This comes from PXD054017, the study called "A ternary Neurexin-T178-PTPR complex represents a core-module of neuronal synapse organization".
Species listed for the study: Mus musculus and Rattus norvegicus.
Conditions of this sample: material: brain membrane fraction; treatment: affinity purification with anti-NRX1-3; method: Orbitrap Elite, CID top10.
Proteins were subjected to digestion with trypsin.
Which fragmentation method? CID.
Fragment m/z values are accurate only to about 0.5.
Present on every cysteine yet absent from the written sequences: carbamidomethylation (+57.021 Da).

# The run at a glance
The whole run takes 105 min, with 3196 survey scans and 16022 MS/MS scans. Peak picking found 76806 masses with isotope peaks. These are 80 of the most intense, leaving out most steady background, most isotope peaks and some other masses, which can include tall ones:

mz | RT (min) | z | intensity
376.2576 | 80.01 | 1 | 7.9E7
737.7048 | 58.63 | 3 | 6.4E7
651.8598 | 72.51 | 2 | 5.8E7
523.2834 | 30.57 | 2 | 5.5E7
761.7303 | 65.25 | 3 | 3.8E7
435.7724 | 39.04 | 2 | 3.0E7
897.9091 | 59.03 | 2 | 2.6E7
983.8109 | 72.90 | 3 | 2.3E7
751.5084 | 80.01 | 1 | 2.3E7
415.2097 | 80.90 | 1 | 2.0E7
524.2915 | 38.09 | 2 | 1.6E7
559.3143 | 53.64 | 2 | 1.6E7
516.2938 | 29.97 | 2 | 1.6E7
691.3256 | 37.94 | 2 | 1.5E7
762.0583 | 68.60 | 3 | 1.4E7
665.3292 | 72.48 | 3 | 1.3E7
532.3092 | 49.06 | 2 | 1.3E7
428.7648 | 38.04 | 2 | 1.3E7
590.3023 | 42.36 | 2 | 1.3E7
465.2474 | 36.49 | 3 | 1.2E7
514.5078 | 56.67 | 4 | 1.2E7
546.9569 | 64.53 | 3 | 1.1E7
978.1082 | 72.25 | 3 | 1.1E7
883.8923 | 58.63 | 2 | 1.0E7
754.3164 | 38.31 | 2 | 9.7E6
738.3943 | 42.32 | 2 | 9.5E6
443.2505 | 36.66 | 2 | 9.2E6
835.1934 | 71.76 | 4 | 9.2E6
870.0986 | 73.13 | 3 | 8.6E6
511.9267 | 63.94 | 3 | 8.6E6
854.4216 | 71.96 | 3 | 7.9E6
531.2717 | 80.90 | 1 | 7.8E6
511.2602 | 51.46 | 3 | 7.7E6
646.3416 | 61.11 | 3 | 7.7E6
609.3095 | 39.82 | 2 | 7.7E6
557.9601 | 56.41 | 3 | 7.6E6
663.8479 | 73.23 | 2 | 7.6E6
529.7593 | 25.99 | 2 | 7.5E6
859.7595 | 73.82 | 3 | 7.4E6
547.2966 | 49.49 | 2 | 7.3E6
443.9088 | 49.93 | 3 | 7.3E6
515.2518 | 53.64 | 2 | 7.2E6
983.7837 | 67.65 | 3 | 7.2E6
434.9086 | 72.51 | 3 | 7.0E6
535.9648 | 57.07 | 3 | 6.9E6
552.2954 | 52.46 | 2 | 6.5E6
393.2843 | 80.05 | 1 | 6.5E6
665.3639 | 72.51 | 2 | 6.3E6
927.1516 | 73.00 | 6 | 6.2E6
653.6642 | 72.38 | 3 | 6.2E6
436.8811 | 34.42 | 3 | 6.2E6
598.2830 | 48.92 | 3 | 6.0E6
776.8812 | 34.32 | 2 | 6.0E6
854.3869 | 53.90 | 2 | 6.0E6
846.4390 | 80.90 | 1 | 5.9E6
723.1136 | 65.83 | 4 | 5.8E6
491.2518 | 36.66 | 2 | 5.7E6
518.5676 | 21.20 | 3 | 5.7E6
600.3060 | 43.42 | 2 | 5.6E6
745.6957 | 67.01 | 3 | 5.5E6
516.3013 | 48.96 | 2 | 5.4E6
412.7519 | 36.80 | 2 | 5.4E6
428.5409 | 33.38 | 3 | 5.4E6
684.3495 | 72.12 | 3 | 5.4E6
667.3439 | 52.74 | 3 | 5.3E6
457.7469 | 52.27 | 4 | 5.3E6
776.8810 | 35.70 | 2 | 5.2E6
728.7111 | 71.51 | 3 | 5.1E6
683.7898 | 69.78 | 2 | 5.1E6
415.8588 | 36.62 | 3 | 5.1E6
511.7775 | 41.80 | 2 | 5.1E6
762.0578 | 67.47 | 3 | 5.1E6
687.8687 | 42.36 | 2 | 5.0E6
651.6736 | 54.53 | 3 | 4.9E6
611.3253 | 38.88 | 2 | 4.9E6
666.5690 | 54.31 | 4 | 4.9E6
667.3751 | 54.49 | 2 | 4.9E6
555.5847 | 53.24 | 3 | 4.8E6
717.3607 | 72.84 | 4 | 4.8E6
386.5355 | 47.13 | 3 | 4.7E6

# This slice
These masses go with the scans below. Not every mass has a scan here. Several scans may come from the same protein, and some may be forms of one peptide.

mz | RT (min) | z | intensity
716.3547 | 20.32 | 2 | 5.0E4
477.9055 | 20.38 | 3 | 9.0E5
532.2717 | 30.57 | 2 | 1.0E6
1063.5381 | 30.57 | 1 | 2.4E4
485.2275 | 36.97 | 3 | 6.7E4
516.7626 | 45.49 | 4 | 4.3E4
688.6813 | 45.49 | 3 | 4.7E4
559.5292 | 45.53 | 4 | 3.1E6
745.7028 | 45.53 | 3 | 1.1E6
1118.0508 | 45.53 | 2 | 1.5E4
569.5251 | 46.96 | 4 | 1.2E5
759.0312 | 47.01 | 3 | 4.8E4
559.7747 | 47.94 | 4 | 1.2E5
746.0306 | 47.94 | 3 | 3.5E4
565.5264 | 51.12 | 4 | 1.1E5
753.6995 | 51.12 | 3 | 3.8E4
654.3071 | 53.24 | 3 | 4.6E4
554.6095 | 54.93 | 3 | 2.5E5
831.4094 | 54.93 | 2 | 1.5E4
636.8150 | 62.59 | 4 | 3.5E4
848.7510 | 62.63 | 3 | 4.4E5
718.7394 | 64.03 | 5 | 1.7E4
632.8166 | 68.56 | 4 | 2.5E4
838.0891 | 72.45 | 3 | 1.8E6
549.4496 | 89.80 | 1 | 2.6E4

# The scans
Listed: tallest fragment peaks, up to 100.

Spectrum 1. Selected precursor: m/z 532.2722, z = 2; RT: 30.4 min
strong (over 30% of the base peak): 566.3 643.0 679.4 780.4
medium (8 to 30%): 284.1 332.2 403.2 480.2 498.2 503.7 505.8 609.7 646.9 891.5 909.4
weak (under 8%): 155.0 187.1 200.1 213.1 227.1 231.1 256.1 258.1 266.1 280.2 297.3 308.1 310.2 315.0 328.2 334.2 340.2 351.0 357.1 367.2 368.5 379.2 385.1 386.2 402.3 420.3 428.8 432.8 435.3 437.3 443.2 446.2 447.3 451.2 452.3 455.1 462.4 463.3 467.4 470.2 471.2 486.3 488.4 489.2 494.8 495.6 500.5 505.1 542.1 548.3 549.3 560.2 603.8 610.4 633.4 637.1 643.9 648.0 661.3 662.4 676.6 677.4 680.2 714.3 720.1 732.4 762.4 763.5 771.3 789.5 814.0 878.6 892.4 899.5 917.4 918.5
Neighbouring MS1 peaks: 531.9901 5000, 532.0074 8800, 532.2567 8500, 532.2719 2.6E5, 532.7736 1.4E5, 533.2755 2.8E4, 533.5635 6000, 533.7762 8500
Fragment matches:
332.2: y3
403.2: y4
566.3: y5
679.4: y6
340.2: y6 2+
780.4: y7
909.4: y8
503.7: y9 2+
284.1: b3
385.1: b4
498.2: b5
661.3: b6
732.4: b7
917.4: b9
549.3: y5-NH3
762.4: y7-H2O
891.5: y8-H2O
266.1: b3-H2O
367.2: b4-H2O
480.2: b5-H2O
714.3: b7-H2O
771.3: b8-H2O
899.5: b9-H2O
256.1: a3
470.2: a5
680.2: y6 M+1
918.5: b9 M+1
Ranked matches:
1. GPETLYAGQK 99%
From: Neurexin-3 (Nrxn3, Q6P9K9)

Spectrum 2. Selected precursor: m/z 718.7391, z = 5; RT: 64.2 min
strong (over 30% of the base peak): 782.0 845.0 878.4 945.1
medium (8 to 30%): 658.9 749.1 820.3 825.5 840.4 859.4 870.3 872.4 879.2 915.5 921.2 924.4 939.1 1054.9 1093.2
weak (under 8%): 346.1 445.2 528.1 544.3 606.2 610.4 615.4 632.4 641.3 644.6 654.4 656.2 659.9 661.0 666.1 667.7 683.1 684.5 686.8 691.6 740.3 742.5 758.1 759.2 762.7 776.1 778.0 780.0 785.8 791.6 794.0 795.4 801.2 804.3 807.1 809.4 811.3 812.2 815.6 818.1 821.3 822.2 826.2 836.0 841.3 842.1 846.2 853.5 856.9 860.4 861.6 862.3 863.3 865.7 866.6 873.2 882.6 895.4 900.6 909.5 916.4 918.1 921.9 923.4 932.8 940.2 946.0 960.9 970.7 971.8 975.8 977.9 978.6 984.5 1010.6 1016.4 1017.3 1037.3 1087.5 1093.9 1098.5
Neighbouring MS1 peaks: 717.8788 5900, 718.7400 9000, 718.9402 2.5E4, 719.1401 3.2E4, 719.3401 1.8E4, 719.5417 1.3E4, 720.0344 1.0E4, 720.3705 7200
Fragment matches:
795.4: y7
924.4: y8
782.0: y20 3+
825.5: y21 3+
859.4: y22 3+
878.4: y23 3+
921.2: y24 3+
945.1: y25 3+
1054.9: y28 3+
1093.2: y29 3+
544.3: b5
939.1: y25-H2O 3+ or y25-NH3 3+
Ranked matches:
1. LTVDDDVAEGTMVGDHTRLEFHNIETGIM[Oxidation]TEK 95%
From: Neurexin-3 (Nrxn3, Q6P9K9)

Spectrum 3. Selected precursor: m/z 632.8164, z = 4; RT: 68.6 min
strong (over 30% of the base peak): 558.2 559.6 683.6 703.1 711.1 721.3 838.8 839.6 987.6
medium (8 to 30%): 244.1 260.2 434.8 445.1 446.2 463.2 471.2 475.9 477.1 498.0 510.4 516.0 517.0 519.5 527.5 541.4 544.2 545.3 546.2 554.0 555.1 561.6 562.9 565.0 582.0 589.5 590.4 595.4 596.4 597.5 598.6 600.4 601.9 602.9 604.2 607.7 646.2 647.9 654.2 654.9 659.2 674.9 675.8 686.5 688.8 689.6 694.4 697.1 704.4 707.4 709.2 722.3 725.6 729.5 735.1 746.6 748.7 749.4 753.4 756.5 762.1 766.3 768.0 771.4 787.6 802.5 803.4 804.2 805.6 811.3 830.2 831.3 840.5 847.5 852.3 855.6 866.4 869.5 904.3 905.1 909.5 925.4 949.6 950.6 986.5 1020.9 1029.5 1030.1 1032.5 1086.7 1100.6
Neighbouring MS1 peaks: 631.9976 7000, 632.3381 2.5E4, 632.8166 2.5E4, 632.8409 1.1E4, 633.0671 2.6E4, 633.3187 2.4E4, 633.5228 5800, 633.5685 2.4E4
Fragment matches:
244.1: y2
471.2: y4
558.2: y5
721.3: y6
925.4: y8
647.9: y12 2+
683.6: y13 2+
869.5: b8
1032.5: b9
703.1: b13 2+
802.5: b15 2+
1029.5: b19 2+
1086.7: b20 2+
722.3: y6 M+1
Ranked matches:
1. NLDLKGDLYMAGLAQGM[Oxidation]YSNLPK 80%
2. NLDLKGDLYM[Oxidation]AGLAQGMYSNLPK 20%
The site of the modification is ambiguous.
From: Neurexin-3 (Nrxn3, Q6P9K9)

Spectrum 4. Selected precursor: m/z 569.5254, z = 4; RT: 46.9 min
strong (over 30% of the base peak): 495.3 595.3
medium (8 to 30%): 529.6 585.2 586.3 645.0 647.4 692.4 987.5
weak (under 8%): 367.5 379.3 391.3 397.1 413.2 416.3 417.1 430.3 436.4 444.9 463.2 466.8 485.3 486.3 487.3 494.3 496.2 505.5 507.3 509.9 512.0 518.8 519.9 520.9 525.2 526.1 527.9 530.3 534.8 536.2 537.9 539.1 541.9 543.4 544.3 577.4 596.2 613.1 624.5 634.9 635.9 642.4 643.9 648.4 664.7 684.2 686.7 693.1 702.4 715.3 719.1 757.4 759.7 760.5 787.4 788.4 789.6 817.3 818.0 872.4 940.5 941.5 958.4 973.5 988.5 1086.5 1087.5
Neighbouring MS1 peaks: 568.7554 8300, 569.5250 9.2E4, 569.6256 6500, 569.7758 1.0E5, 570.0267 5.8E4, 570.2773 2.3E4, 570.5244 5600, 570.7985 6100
Fragment matches:
413.2: y3
585.2: y5
466.8: y8 2+
495.3: y9 2+
595.3: y11 2+
645.0: y12 2+
702.4: y13 2+
759.7: y14 2+
817.3: y15 2+
692.4: y19 3+
543.4: b5
642.4: b6
757.4: b7
987.5: b9
494.3: b9 2+
1086.5: b10
586.3: y11-H2O 2+
988.5: b9 M+1
1087.5: b10 M+1
Ranked matches:
1. SLKLTVDDDVAEGTM[Oxidation]VGDHTR 99%
From: Neurexin-3 (Nrxn3, Q6P9K9)

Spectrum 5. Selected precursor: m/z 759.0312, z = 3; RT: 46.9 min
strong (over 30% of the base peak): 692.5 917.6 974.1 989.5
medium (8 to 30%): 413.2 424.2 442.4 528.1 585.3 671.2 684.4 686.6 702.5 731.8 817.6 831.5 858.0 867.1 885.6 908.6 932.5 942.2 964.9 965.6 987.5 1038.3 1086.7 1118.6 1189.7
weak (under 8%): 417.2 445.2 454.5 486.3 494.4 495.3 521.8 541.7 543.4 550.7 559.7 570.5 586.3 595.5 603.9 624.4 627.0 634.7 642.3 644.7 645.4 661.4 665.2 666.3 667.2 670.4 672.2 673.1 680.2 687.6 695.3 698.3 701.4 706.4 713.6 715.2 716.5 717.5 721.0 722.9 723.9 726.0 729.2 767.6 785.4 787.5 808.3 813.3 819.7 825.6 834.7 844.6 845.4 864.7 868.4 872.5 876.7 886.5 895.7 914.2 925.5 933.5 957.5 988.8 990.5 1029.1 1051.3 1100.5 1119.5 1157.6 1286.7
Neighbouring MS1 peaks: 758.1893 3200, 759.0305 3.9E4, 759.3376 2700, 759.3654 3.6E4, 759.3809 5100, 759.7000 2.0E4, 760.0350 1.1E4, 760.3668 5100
Same neutral mass as scan 4, at another charge and at about the same time. The peaks in common include scan 4's b5, b9, b10, y3, y5, y13 2+, y15 2+ and y19 3+.
Fragment matches:
413.2: y3
585.3: y5
684.4: y6
831.5: y7
932.5: y8
989.5: y9
1118.6: y10
1189.7: y11
702.5: y13 2+
817.6: y15 2+
867.1: y16 2+
917.6: y17 2+
974.1: y18 2+
1038.3: y19 2+
692.5: y19 3+
442.4: b4
543.4: b5
872.5: b8
987.5: b9
1086.7: b10
1157.6: b11
1286.7: b12
722.9: b14 2+
858.0: y16-H2O 2+
908.6: y17-H2O 2+
964.9: y18-H2O 2+
933.5: y8 M+1
990.5: y9 M+1
1119.5: y10 M+1
Ranked matches:
1. SLKLTVDDDVAEGTM[Oxidation]VGDHTR 99%
From: Neurexin-3 (Nrxn3, Q6P9K9)

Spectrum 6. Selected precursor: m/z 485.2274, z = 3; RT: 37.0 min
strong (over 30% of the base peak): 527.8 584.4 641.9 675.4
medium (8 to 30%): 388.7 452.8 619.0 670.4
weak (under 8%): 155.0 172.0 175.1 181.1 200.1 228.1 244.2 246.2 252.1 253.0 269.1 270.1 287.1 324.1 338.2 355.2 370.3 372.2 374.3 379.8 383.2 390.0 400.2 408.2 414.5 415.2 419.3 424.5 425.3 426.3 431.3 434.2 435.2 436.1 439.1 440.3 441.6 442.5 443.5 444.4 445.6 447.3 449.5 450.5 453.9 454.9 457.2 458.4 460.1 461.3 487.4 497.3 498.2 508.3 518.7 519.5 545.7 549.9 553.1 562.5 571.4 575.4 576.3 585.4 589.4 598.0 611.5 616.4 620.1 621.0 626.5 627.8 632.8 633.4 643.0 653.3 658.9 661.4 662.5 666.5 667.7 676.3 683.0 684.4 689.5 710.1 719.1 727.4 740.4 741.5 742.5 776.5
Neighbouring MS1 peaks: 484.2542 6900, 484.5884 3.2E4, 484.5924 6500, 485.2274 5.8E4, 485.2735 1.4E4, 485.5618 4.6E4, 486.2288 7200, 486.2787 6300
Fragment matches:
246.2: y2
374.3: y3
487.4: y4
616.4: y5
776.5: y6
388.7: y6 2+
527.8: y8 2+
584.4: y9 2+
641.9: y10 2+
670.4: y11 2+
172.0: b2
287.1: b3
400.2: b4
269.1: b3-H2O
270.1: b3-NH3
383.2: b4-NH3
Ranked matches:
1. NGDIDYCELKAR 99%
From: Neurexin-3 (Nrxn3, Q6P9K9)

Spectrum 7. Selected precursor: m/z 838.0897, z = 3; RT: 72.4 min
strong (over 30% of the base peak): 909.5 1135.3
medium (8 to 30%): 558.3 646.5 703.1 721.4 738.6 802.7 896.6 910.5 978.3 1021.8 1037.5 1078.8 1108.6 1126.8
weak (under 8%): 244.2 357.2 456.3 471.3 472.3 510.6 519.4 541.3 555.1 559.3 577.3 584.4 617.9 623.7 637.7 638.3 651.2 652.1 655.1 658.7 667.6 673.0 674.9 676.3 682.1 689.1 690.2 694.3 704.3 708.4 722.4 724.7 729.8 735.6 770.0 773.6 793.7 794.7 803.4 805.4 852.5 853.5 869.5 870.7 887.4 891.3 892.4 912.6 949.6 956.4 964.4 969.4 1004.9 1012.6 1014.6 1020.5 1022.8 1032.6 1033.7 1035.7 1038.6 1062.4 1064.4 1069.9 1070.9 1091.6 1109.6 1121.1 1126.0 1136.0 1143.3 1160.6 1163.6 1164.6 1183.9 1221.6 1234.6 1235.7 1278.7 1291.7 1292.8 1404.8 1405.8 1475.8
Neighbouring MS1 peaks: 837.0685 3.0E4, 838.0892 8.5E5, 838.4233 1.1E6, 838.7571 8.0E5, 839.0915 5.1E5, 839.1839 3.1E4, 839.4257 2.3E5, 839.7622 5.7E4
Fragment matches:
244.2: y2
357.2: y3
471.3: y4
558.3: y5
721.4: y6
909.5: y8
1037.5: y9
1108.6: y10
1221.6: y11
1278.7: y12
1143.3: y21 2+
584.4: b5
869.5: b8
1032.6: b9
1163.6: b10
1234.6: b11
1291.7: b12
646.5: b12 2+
1404.8: b13
703.1: b13 2+
1475.8: b14
738.6: b14 2+
802.7: b15 2+
896.6: b17 2+
978.3: b18 2+
1021.8: b19 2+
1078.8: b20 2+
1135.3: b21 2+
892.4: y8-NH3
1091.6: y10-NH3
1126.8: b21-NH3 2+
472.3: y4 M+1
559.3: y5 M+1
722.4: y6 M+1
870.7: b8 M+1
910.5: y8 M+1
1033.7: b9 M+1
1038.6: y9 M+1
1109.6: y10 M+1
1164.6: b10 M+1
1235.7: b11 M+1
1292.8: b12 M+1
1405.8: b13 M+1
Ranked matches:
1. NLDLKGDLYMAGLAQGMYSNLPK 99%
From: Neurexin-3 (Nrxn3, Q6P9K9)

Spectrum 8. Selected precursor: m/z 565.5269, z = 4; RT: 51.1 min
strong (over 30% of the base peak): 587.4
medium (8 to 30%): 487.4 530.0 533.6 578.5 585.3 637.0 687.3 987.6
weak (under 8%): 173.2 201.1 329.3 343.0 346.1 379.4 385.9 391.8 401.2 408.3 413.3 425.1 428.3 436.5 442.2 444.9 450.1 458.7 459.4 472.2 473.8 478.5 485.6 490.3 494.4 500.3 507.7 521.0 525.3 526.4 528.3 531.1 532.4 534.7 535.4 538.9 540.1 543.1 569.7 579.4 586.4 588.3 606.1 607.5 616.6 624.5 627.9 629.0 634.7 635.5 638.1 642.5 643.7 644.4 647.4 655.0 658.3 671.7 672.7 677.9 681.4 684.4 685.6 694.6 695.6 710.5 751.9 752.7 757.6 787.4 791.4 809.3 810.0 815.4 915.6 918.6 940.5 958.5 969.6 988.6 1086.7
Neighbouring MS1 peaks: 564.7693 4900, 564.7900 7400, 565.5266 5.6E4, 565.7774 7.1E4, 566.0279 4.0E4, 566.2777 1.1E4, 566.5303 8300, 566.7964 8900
Compared with scan 5, this peptide measures about 15.99 Da lighter. The peaks in common include scan 5's b9, y3, y5 and y6. Shifted by that mass, divided by the ion's charge: that scan's y13 2+ to 694.6, y15 2+ to 809.3, y19 3+ to 687.3.
Fragment matches:
413.3: y3
528.3: y4
585.3: y5
684.4: y6
487.4: y9 2+
587.4: y11 2+
637.0: y12 2+
694.6: y13 2+
751.9: y14 2+
809.3: y15 2+
687.3: y19 3+
642.5: b6
757.6: b7
379.4: b7 2+
987.6: b9
494.4: b9 2+
578.5: y11-H2O 2+
525.3: b5-H2O
969.6: b9-H2O
526.4: b5-H2O M+1
586.4: y5 M+1
988.6: b9 M+1
Ranked matches:
1. SLKLTVDDDVAEGTMVGDHTR 99%
From: Neurexin-3 (Nrxn3, Q6P9K9)

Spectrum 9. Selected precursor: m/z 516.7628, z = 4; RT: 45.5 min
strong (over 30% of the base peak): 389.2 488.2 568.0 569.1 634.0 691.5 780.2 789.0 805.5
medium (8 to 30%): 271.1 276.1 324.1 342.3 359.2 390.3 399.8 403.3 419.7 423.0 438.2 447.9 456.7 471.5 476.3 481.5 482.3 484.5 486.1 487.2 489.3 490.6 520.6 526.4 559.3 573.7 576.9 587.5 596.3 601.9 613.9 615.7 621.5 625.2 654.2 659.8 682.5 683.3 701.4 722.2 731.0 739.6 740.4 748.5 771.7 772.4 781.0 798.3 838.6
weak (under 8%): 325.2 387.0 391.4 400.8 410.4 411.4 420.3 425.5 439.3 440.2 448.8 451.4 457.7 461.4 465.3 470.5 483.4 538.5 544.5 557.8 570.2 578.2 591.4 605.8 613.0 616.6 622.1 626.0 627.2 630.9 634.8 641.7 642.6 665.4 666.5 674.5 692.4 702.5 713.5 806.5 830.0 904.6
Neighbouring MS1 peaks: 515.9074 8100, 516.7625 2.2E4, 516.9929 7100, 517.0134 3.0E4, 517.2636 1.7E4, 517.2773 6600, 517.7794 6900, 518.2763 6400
Fragment matches:
276.1: y2
389.2: y3
488.2: y4
701.4: y6
576.9: y9 2+
634.0: y10 2+
691.5: y11 2+
748.5: y12 2+
359.2: b3
683.3: b6
798.3: b7
399.8: b7 2+
456.7: b8 2+
613.9: b10 2+
789.0: b13 2+
568.0: y9-H2O 2+
438.2: b4-H2O
682.5: b11 2+ or y11-H2O 2+
838.6: b14 2+ or y7
390.3: y3 M+1
489.3: y4 M+1
702.5: y6 M+1
Ranked matches:
1. SDRPLNDNQWHNVVITR 99%
From: Neurexin-3 (Nrxn3, Q6P9K9)

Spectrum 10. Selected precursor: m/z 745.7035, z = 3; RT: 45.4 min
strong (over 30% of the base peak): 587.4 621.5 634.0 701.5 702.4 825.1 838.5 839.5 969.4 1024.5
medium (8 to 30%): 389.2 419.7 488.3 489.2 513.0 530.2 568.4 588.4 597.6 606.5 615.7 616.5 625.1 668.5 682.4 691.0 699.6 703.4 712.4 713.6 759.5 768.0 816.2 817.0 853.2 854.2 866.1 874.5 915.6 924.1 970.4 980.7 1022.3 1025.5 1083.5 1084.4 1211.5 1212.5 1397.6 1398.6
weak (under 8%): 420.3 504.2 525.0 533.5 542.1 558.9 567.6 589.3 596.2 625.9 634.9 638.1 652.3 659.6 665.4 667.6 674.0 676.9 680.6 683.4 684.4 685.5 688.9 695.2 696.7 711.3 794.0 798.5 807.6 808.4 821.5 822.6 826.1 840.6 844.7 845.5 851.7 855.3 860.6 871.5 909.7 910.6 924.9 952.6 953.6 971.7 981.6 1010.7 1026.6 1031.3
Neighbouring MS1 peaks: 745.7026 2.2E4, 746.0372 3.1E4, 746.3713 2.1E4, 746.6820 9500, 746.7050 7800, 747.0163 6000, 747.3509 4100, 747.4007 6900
Compared with scan 9, the neutral mass is about 171.07 Da heavier. Recurring here: scan 9's y3, y4, y6 and y10 2+. Shifted by that mass, divided by the ion's charge: that scan's b3 to 530.2 (b5 here), b7 to 969.4 (b9 here), b10 2+ to 699.6 (b12 2+ here), b13 2+ to 874.5 (b15 2+ here).
Fragment matches:
389.2: y3
488.3: y4
587.4: y5
701.5: y6
838.5: y7
419.7: y7 2+
1024.5: y8
513.0: y8 2+
634.0: y10 2+
621.5: y15 3+
530.2: b5
969.4: b9
1083.5: b10
1211.5: b11
606.5: b11 2+
1397.6: b12
699.6: b12 2+
768.0: b13 2+
825.1: b14 2+
874.5: b15 2+
924.1: b16 2+
616.5: b16 3+
980.7: b17 2+
684.4: y6-NH3
821.5: y7-NH3
489.2: y4 M+1
588.4: y5 M+1
702.4: y6 M+1
839.5: y7 M+1
970.4: b9 M+1
1025.5: y8 M+1
1084.4: b10 M+1
1212.5: b11 M+1
1398.6: b12 M+1
Ranked matches:
1. GNSDRPLNDNQWHNVVITR 99%
From: Neurexin-3 (Nrxn3, Q6P9K9)

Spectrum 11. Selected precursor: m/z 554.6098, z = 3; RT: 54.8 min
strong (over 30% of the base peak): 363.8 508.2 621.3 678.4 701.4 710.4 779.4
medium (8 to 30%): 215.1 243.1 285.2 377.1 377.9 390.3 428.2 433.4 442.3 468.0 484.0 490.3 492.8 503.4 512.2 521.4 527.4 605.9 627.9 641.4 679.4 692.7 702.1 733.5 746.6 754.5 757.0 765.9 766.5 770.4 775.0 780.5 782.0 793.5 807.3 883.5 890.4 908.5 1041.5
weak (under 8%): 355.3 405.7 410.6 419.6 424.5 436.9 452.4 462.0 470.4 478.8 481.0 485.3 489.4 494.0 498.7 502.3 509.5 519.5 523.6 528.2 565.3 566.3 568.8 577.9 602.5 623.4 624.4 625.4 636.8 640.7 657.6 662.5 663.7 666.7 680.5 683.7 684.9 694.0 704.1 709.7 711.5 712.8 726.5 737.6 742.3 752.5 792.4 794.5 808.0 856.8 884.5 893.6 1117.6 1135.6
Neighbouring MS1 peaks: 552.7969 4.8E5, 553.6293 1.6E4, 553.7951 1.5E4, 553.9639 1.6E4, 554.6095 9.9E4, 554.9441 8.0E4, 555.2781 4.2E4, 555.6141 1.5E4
Fragment matches:
377.1: y3
508.2: y4
621.3: y5
678.4: y6
779.4: y7
908.5: y8
1135.6: y10
636.8: y11 2+
710.4: y12 2+
775.0: y13 2+
243.1: b2
527.4: b4
641.4: b5
754.5: b6
883.5: b7
442.3: b7 2+
492.8: b8 2+
1041.5: b9
521.4: b9 2+
577.9: b10 2+
694.0: b12 2+
490.3: y4-H2O
890.4: y8-H2O
1117.6: y10-H2O
627.9: y11-H2O 2+
701.4: y12-H2O 2+
765.9: y13-H2O 2+
433.4: b7-H2O 2+
512.2: b9-H2O 2+
215.1: a2
390.3: b3 or y7 2+
679.4: y6 M+1
780.5: y7 M+1
884.5: b7 M+1
Ranked matches:
1. LEFHNIETGIMTEK 99%
From: Neurexin-3 (Nrxn3, Q6P9K9)

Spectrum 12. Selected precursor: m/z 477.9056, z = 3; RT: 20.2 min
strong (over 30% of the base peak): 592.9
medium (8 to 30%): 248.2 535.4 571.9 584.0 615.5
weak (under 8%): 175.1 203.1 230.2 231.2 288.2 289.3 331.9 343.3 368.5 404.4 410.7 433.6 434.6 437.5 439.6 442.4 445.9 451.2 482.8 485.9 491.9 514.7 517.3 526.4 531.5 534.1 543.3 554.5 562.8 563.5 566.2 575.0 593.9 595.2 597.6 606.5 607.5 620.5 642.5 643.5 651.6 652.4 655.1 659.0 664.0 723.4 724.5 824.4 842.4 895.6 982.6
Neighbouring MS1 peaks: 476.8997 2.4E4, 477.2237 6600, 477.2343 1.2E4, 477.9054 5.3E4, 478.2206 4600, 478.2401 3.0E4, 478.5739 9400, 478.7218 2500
Fragment matches:
248.2: y2
514.7: y9 2+
571.9: y10 2+
615.5: y11 2+
410.7: y11 3+
842.4: b8
535.4: b10 2+
592.9: b11 2+
230.2: y2-H2O
606.5: y11-H2O 2+
584.0: b11-H2O 2+
175.1: a2
Ranked matches:
1. DSSNTHSLKVDTK 99%
From: Neurexin-3 (Nrxn3, Q6P9K9)

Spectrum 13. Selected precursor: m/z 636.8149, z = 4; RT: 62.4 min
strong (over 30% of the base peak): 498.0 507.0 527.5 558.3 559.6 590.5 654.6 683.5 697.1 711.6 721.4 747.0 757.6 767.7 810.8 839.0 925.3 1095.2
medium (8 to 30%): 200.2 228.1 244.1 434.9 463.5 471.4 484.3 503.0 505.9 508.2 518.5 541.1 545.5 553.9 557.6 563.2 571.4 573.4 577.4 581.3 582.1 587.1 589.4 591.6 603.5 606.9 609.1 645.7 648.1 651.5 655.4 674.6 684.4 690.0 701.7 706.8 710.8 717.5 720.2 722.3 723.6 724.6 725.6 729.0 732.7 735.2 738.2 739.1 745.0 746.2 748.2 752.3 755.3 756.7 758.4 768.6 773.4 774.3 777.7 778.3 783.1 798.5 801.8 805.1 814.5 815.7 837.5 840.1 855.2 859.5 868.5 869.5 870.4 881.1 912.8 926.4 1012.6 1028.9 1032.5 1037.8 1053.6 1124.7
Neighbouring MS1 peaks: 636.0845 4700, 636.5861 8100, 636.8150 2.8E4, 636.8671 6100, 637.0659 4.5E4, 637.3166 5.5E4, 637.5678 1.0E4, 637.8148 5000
Relative to scan 7, the neutral mass is about 31.98 Da heavier. The peaks in common include that scan's b8, b9, y2, y4, y5 and y6.
Fragment matches:
244.1: y2
471.4: y4
558.3: y5
721.4: y6
868.5: y7
925.3: y8
1053.6: y9
527.5: y9 2+
1124.7: y10
648.1: y12 2+
683.5: y13 2+
697.1: y19 3+
228.1: b2
869.5: b8
1032.5: b9
590.5: b10 2+
654.6: b12 2+
710.8: b13 2+
839.0: b16 2+
200.2: a2
810.8: b15 2+ or y22 3+
722.3: y6 M+1
870.4: b8 M+1
926.4: y8 M+1
Ranked matches:
1. NLDLKGDLYM[Oxidation]AGLAQGM[Oxidation]YSNLPK 99%
From: Neurexin-3 (Nrxn3, Q6P9K9)

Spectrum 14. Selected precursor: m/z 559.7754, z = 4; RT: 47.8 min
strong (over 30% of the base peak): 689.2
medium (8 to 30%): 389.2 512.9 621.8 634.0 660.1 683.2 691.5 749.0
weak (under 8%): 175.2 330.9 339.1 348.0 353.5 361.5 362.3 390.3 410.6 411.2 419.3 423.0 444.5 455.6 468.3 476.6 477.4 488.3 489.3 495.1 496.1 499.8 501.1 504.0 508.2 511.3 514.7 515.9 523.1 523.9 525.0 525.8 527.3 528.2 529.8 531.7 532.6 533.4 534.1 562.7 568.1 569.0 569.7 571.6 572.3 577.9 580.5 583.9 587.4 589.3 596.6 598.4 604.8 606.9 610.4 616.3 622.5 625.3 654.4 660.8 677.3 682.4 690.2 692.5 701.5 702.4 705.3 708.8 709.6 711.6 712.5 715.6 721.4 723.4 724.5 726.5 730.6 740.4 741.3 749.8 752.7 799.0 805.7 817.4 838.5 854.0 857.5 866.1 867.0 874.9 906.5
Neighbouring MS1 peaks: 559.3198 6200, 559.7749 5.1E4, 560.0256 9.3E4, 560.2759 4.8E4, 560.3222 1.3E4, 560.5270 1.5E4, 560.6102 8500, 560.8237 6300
Against scan 10, the neutral mass is about 0.98 Da heavier. The peaks in common include scan 10's y3, y4, y6, y10 2+ and y15 3+.
Fragment matches:
389.2: y3
488.3: y4
701.5: y6
634.0: y10 2+
691.5: y11 2+
749.0: y12 2+
854.0: y14 2+
621.8: y15 3+
660.1: y16 3+
689.2: y17 3+
740.4: b7
512.9: y8 2+ or b13 3+
390.3: y3 M+1
489.3: y4 M+1
702.4: y6 M+1
741.3: b7 M+1
Ranked matches:
1. GNSDRPLN[Deamidated]DNQWHNVVITR 55%
2. GNSDRPLNDN[Deamidated]QWHNVVITR 25%
3. GNSDRPLNDNQ[Deamidated]WHNVVITR 15%
The site of the modification is ambiguous.
From: Neurexin-3 (Nrxn3, Q6P9K9)

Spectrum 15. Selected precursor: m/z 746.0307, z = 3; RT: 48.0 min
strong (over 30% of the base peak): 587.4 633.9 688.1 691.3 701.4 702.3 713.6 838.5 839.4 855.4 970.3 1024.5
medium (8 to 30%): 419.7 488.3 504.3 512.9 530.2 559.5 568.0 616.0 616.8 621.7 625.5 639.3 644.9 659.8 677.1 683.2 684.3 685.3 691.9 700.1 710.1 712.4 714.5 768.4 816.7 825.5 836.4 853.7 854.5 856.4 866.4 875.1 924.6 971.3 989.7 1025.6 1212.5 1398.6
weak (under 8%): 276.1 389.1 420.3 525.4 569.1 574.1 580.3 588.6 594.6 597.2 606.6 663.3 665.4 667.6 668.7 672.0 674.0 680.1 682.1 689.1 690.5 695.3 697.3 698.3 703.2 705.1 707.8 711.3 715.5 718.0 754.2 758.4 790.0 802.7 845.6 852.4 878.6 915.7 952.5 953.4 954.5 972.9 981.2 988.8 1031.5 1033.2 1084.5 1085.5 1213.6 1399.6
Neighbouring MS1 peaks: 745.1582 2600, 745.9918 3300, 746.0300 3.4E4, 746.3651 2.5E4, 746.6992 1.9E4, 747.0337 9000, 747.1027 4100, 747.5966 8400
Compared with scan 10, the neutral mass is about 0.98 Da heavier. Recurring here: that scan's y3, y4, y5, y6, y7, y8, y10 2+ and y15 3+.
Fragment matches:
276.1: y2
389.1: y3
488.3: y4
587.4: y5
701.4: y6
838.5: y7
1024.5: y8
633.9: y10 2+
691.3: y11 2+
853.7: y14 2+
621.7: y15 3+
989.7: y16 2+
1033.2: y17 2+
530.2: b5
855.4: b8
970.3: b9
1084.5: b10
1212.5: b11
1398.6: b12
700.1: b12 2+
768.4: b13 2+
825.5: b14 2+
875.1: b15 2+
924.6: b16 2+
1031.5: b18 2+
688.1: b18 3+
568.0: y9-H2O 2+
712.4: a7
512.9: y8 2+ or b13 3+
702.3: y6 M+1
839.4: y7 M+1
856.4: b8 M+1
971.3: b9 M+1
1025.6: y8 M+1
1213.6: b11 M+1
1399.6: b12 M+1
Ranked matches:
1. GNSDRPLN[Deamidated]DNQWHNVVITR 95%
From: Neurexin-3 (Nrxn3, Q6P9K9)

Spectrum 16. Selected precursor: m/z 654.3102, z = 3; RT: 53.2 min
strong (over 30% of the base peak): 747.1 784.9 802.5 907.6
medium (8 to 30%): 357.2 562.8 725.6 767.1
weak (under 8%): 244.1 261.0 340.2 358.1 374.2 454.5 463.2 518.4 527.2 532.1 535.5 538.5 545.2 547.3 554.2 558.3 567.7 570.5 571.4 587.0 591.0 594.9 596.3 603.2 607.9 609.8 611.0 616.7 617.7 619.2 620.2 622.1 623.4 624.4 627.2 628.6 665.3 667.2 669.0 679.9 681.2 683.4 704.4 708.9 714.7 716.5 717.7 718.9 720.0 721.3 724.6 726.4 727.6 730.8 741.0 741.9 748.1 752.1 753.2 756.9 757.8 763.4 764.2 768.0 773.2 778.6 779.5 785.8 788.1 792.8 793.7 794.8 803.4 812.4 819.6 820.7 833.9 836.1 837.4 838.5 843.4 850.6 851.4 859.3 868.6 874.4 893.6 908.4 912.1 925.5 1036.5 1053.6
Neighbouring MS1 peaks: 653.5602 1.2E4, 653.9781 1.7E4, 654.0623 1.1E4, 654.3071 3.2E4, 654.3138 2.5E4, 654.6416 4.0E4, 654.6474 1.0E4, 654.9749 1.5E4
Relative to scan 13, this peptide measures about 583.32 Da lighter. The peaks in common include scan 13's y2, y5, y6, y8, y9 2+ and y13 2+.
Fragment matches:
244.1: y2
357.2: y3
558.3: y5
721.3: y6
925.5: y8
527.2: y9 2+
562.8: y10 2+
619.2: y11 2+
683.4: y13 2+
756.9: y14 2+
838.5: y15 2+
596.3: b5
837.4: b8
1036.5: b10
802.5: b15 2+
907.6: b17 2+
358.1: y3 M+1
Ranked matches:
1. GDLYM[Oxidation]AGLAQGM[Oxidation]YSNLPK 99%
From: Neurexin-3 (Nrxn3, Q6P9K9)

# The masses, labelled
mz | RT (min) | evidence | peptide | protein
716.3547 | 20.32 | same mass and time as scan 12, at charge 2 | DSSNTHSLKVDTK | Nrxn3
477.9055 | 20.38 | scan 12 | DSSNTHSLKVDTK | Nrxn3
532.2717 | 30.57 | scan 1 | GPETLYAGQK | Nrxn3
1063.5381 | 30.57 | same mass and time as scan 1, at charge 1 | GPETLYAGQK | Nrxn3
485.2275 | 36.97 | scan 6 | NGDIDYCELKAR | Nrxn3
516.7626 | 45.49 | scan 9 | SDRPLNDNQWHNVVITR | Nrxn3
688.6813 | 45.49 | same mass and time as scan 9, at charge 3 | SDRPLNDNQWHNVVITR | Nrxn3
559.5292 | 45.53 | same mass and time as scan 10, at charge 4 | GNSDRPLNDNQWHNVVITR | Nrxn3
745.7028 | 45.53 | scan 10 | GNSDRPLNDNQWHNVVITR | Nrxn3
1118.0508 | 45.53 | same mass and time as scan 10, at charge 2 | GNSDRPLNDNQWHNVVITR | Nrxn3
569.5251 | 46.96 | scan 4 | SLKLTVDDDVAEGTM[Oxidation]VGDHTR | Nrxn3
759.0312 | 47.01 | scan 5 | SLKLTVDDDVAEGTM[Oxidation]VGDHTR | Nrxn3
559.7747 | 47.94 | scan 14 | GNSDRPLN[Deamidated]DNQWHNVVITR (site uncertain) | Nrxn3
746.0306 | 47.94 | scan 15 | GNSDRPLN[Deamidated]DNQWHNVVITR | Nrxn3
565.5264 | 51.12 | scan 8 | SLKLTVDDDVAEGTMVGDHTR | Nrxn3
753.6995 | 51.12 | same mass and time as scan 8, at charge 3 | SLKLTVDDDVAEGTMVGDHTR | Nrxn3
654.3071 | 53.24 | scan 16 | GDLYM[Oxidation]AGLAQGM[Oxidation]YSNLPK | Nrxn3
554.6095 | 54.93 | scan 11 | LEFHNIETGIMTEK | Nrxn3
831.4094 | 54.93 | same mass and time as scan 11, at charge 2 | LEFHNIETGIMTEK | Nrxn3
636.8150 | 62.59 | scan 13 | NLDLKGDLYM[Oxidation]AGLAQGM[Oxidation]YSNLPK | Nrxn3
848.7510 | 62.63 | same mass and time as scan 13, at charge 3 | NLDLKGDLYM[Oxidation]AGLAQGM[Oxidation]YSNLPK | Nrxn3
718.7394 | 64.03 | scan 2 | LTVDDDVAEGTMVGDHTRLEFHNIETGIM[Oxidation]TEK | Nrxn3
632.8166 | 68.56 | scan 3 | NLDLKGDLYMAGLAQGM[Oxidation]YSNLPK (site uncertain) | Nrxn3
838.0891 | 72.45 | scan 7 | NLDLKGDLYMAGLAQGMYSNLPK | Nrxn3
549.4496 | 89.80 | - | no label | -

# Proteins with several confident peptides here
- Scans 1, 2, 3, 4, 5, 6, 7, 8, 9, 10, 11, 12, 13, 14, 15 and 16: 10 peptides of Neurexin-3 (Nrxn3, Q6P9K9). These scans cover residues 761-770, 787-821, 851-862, 943-974 and 985-1007 of its 1571 residues.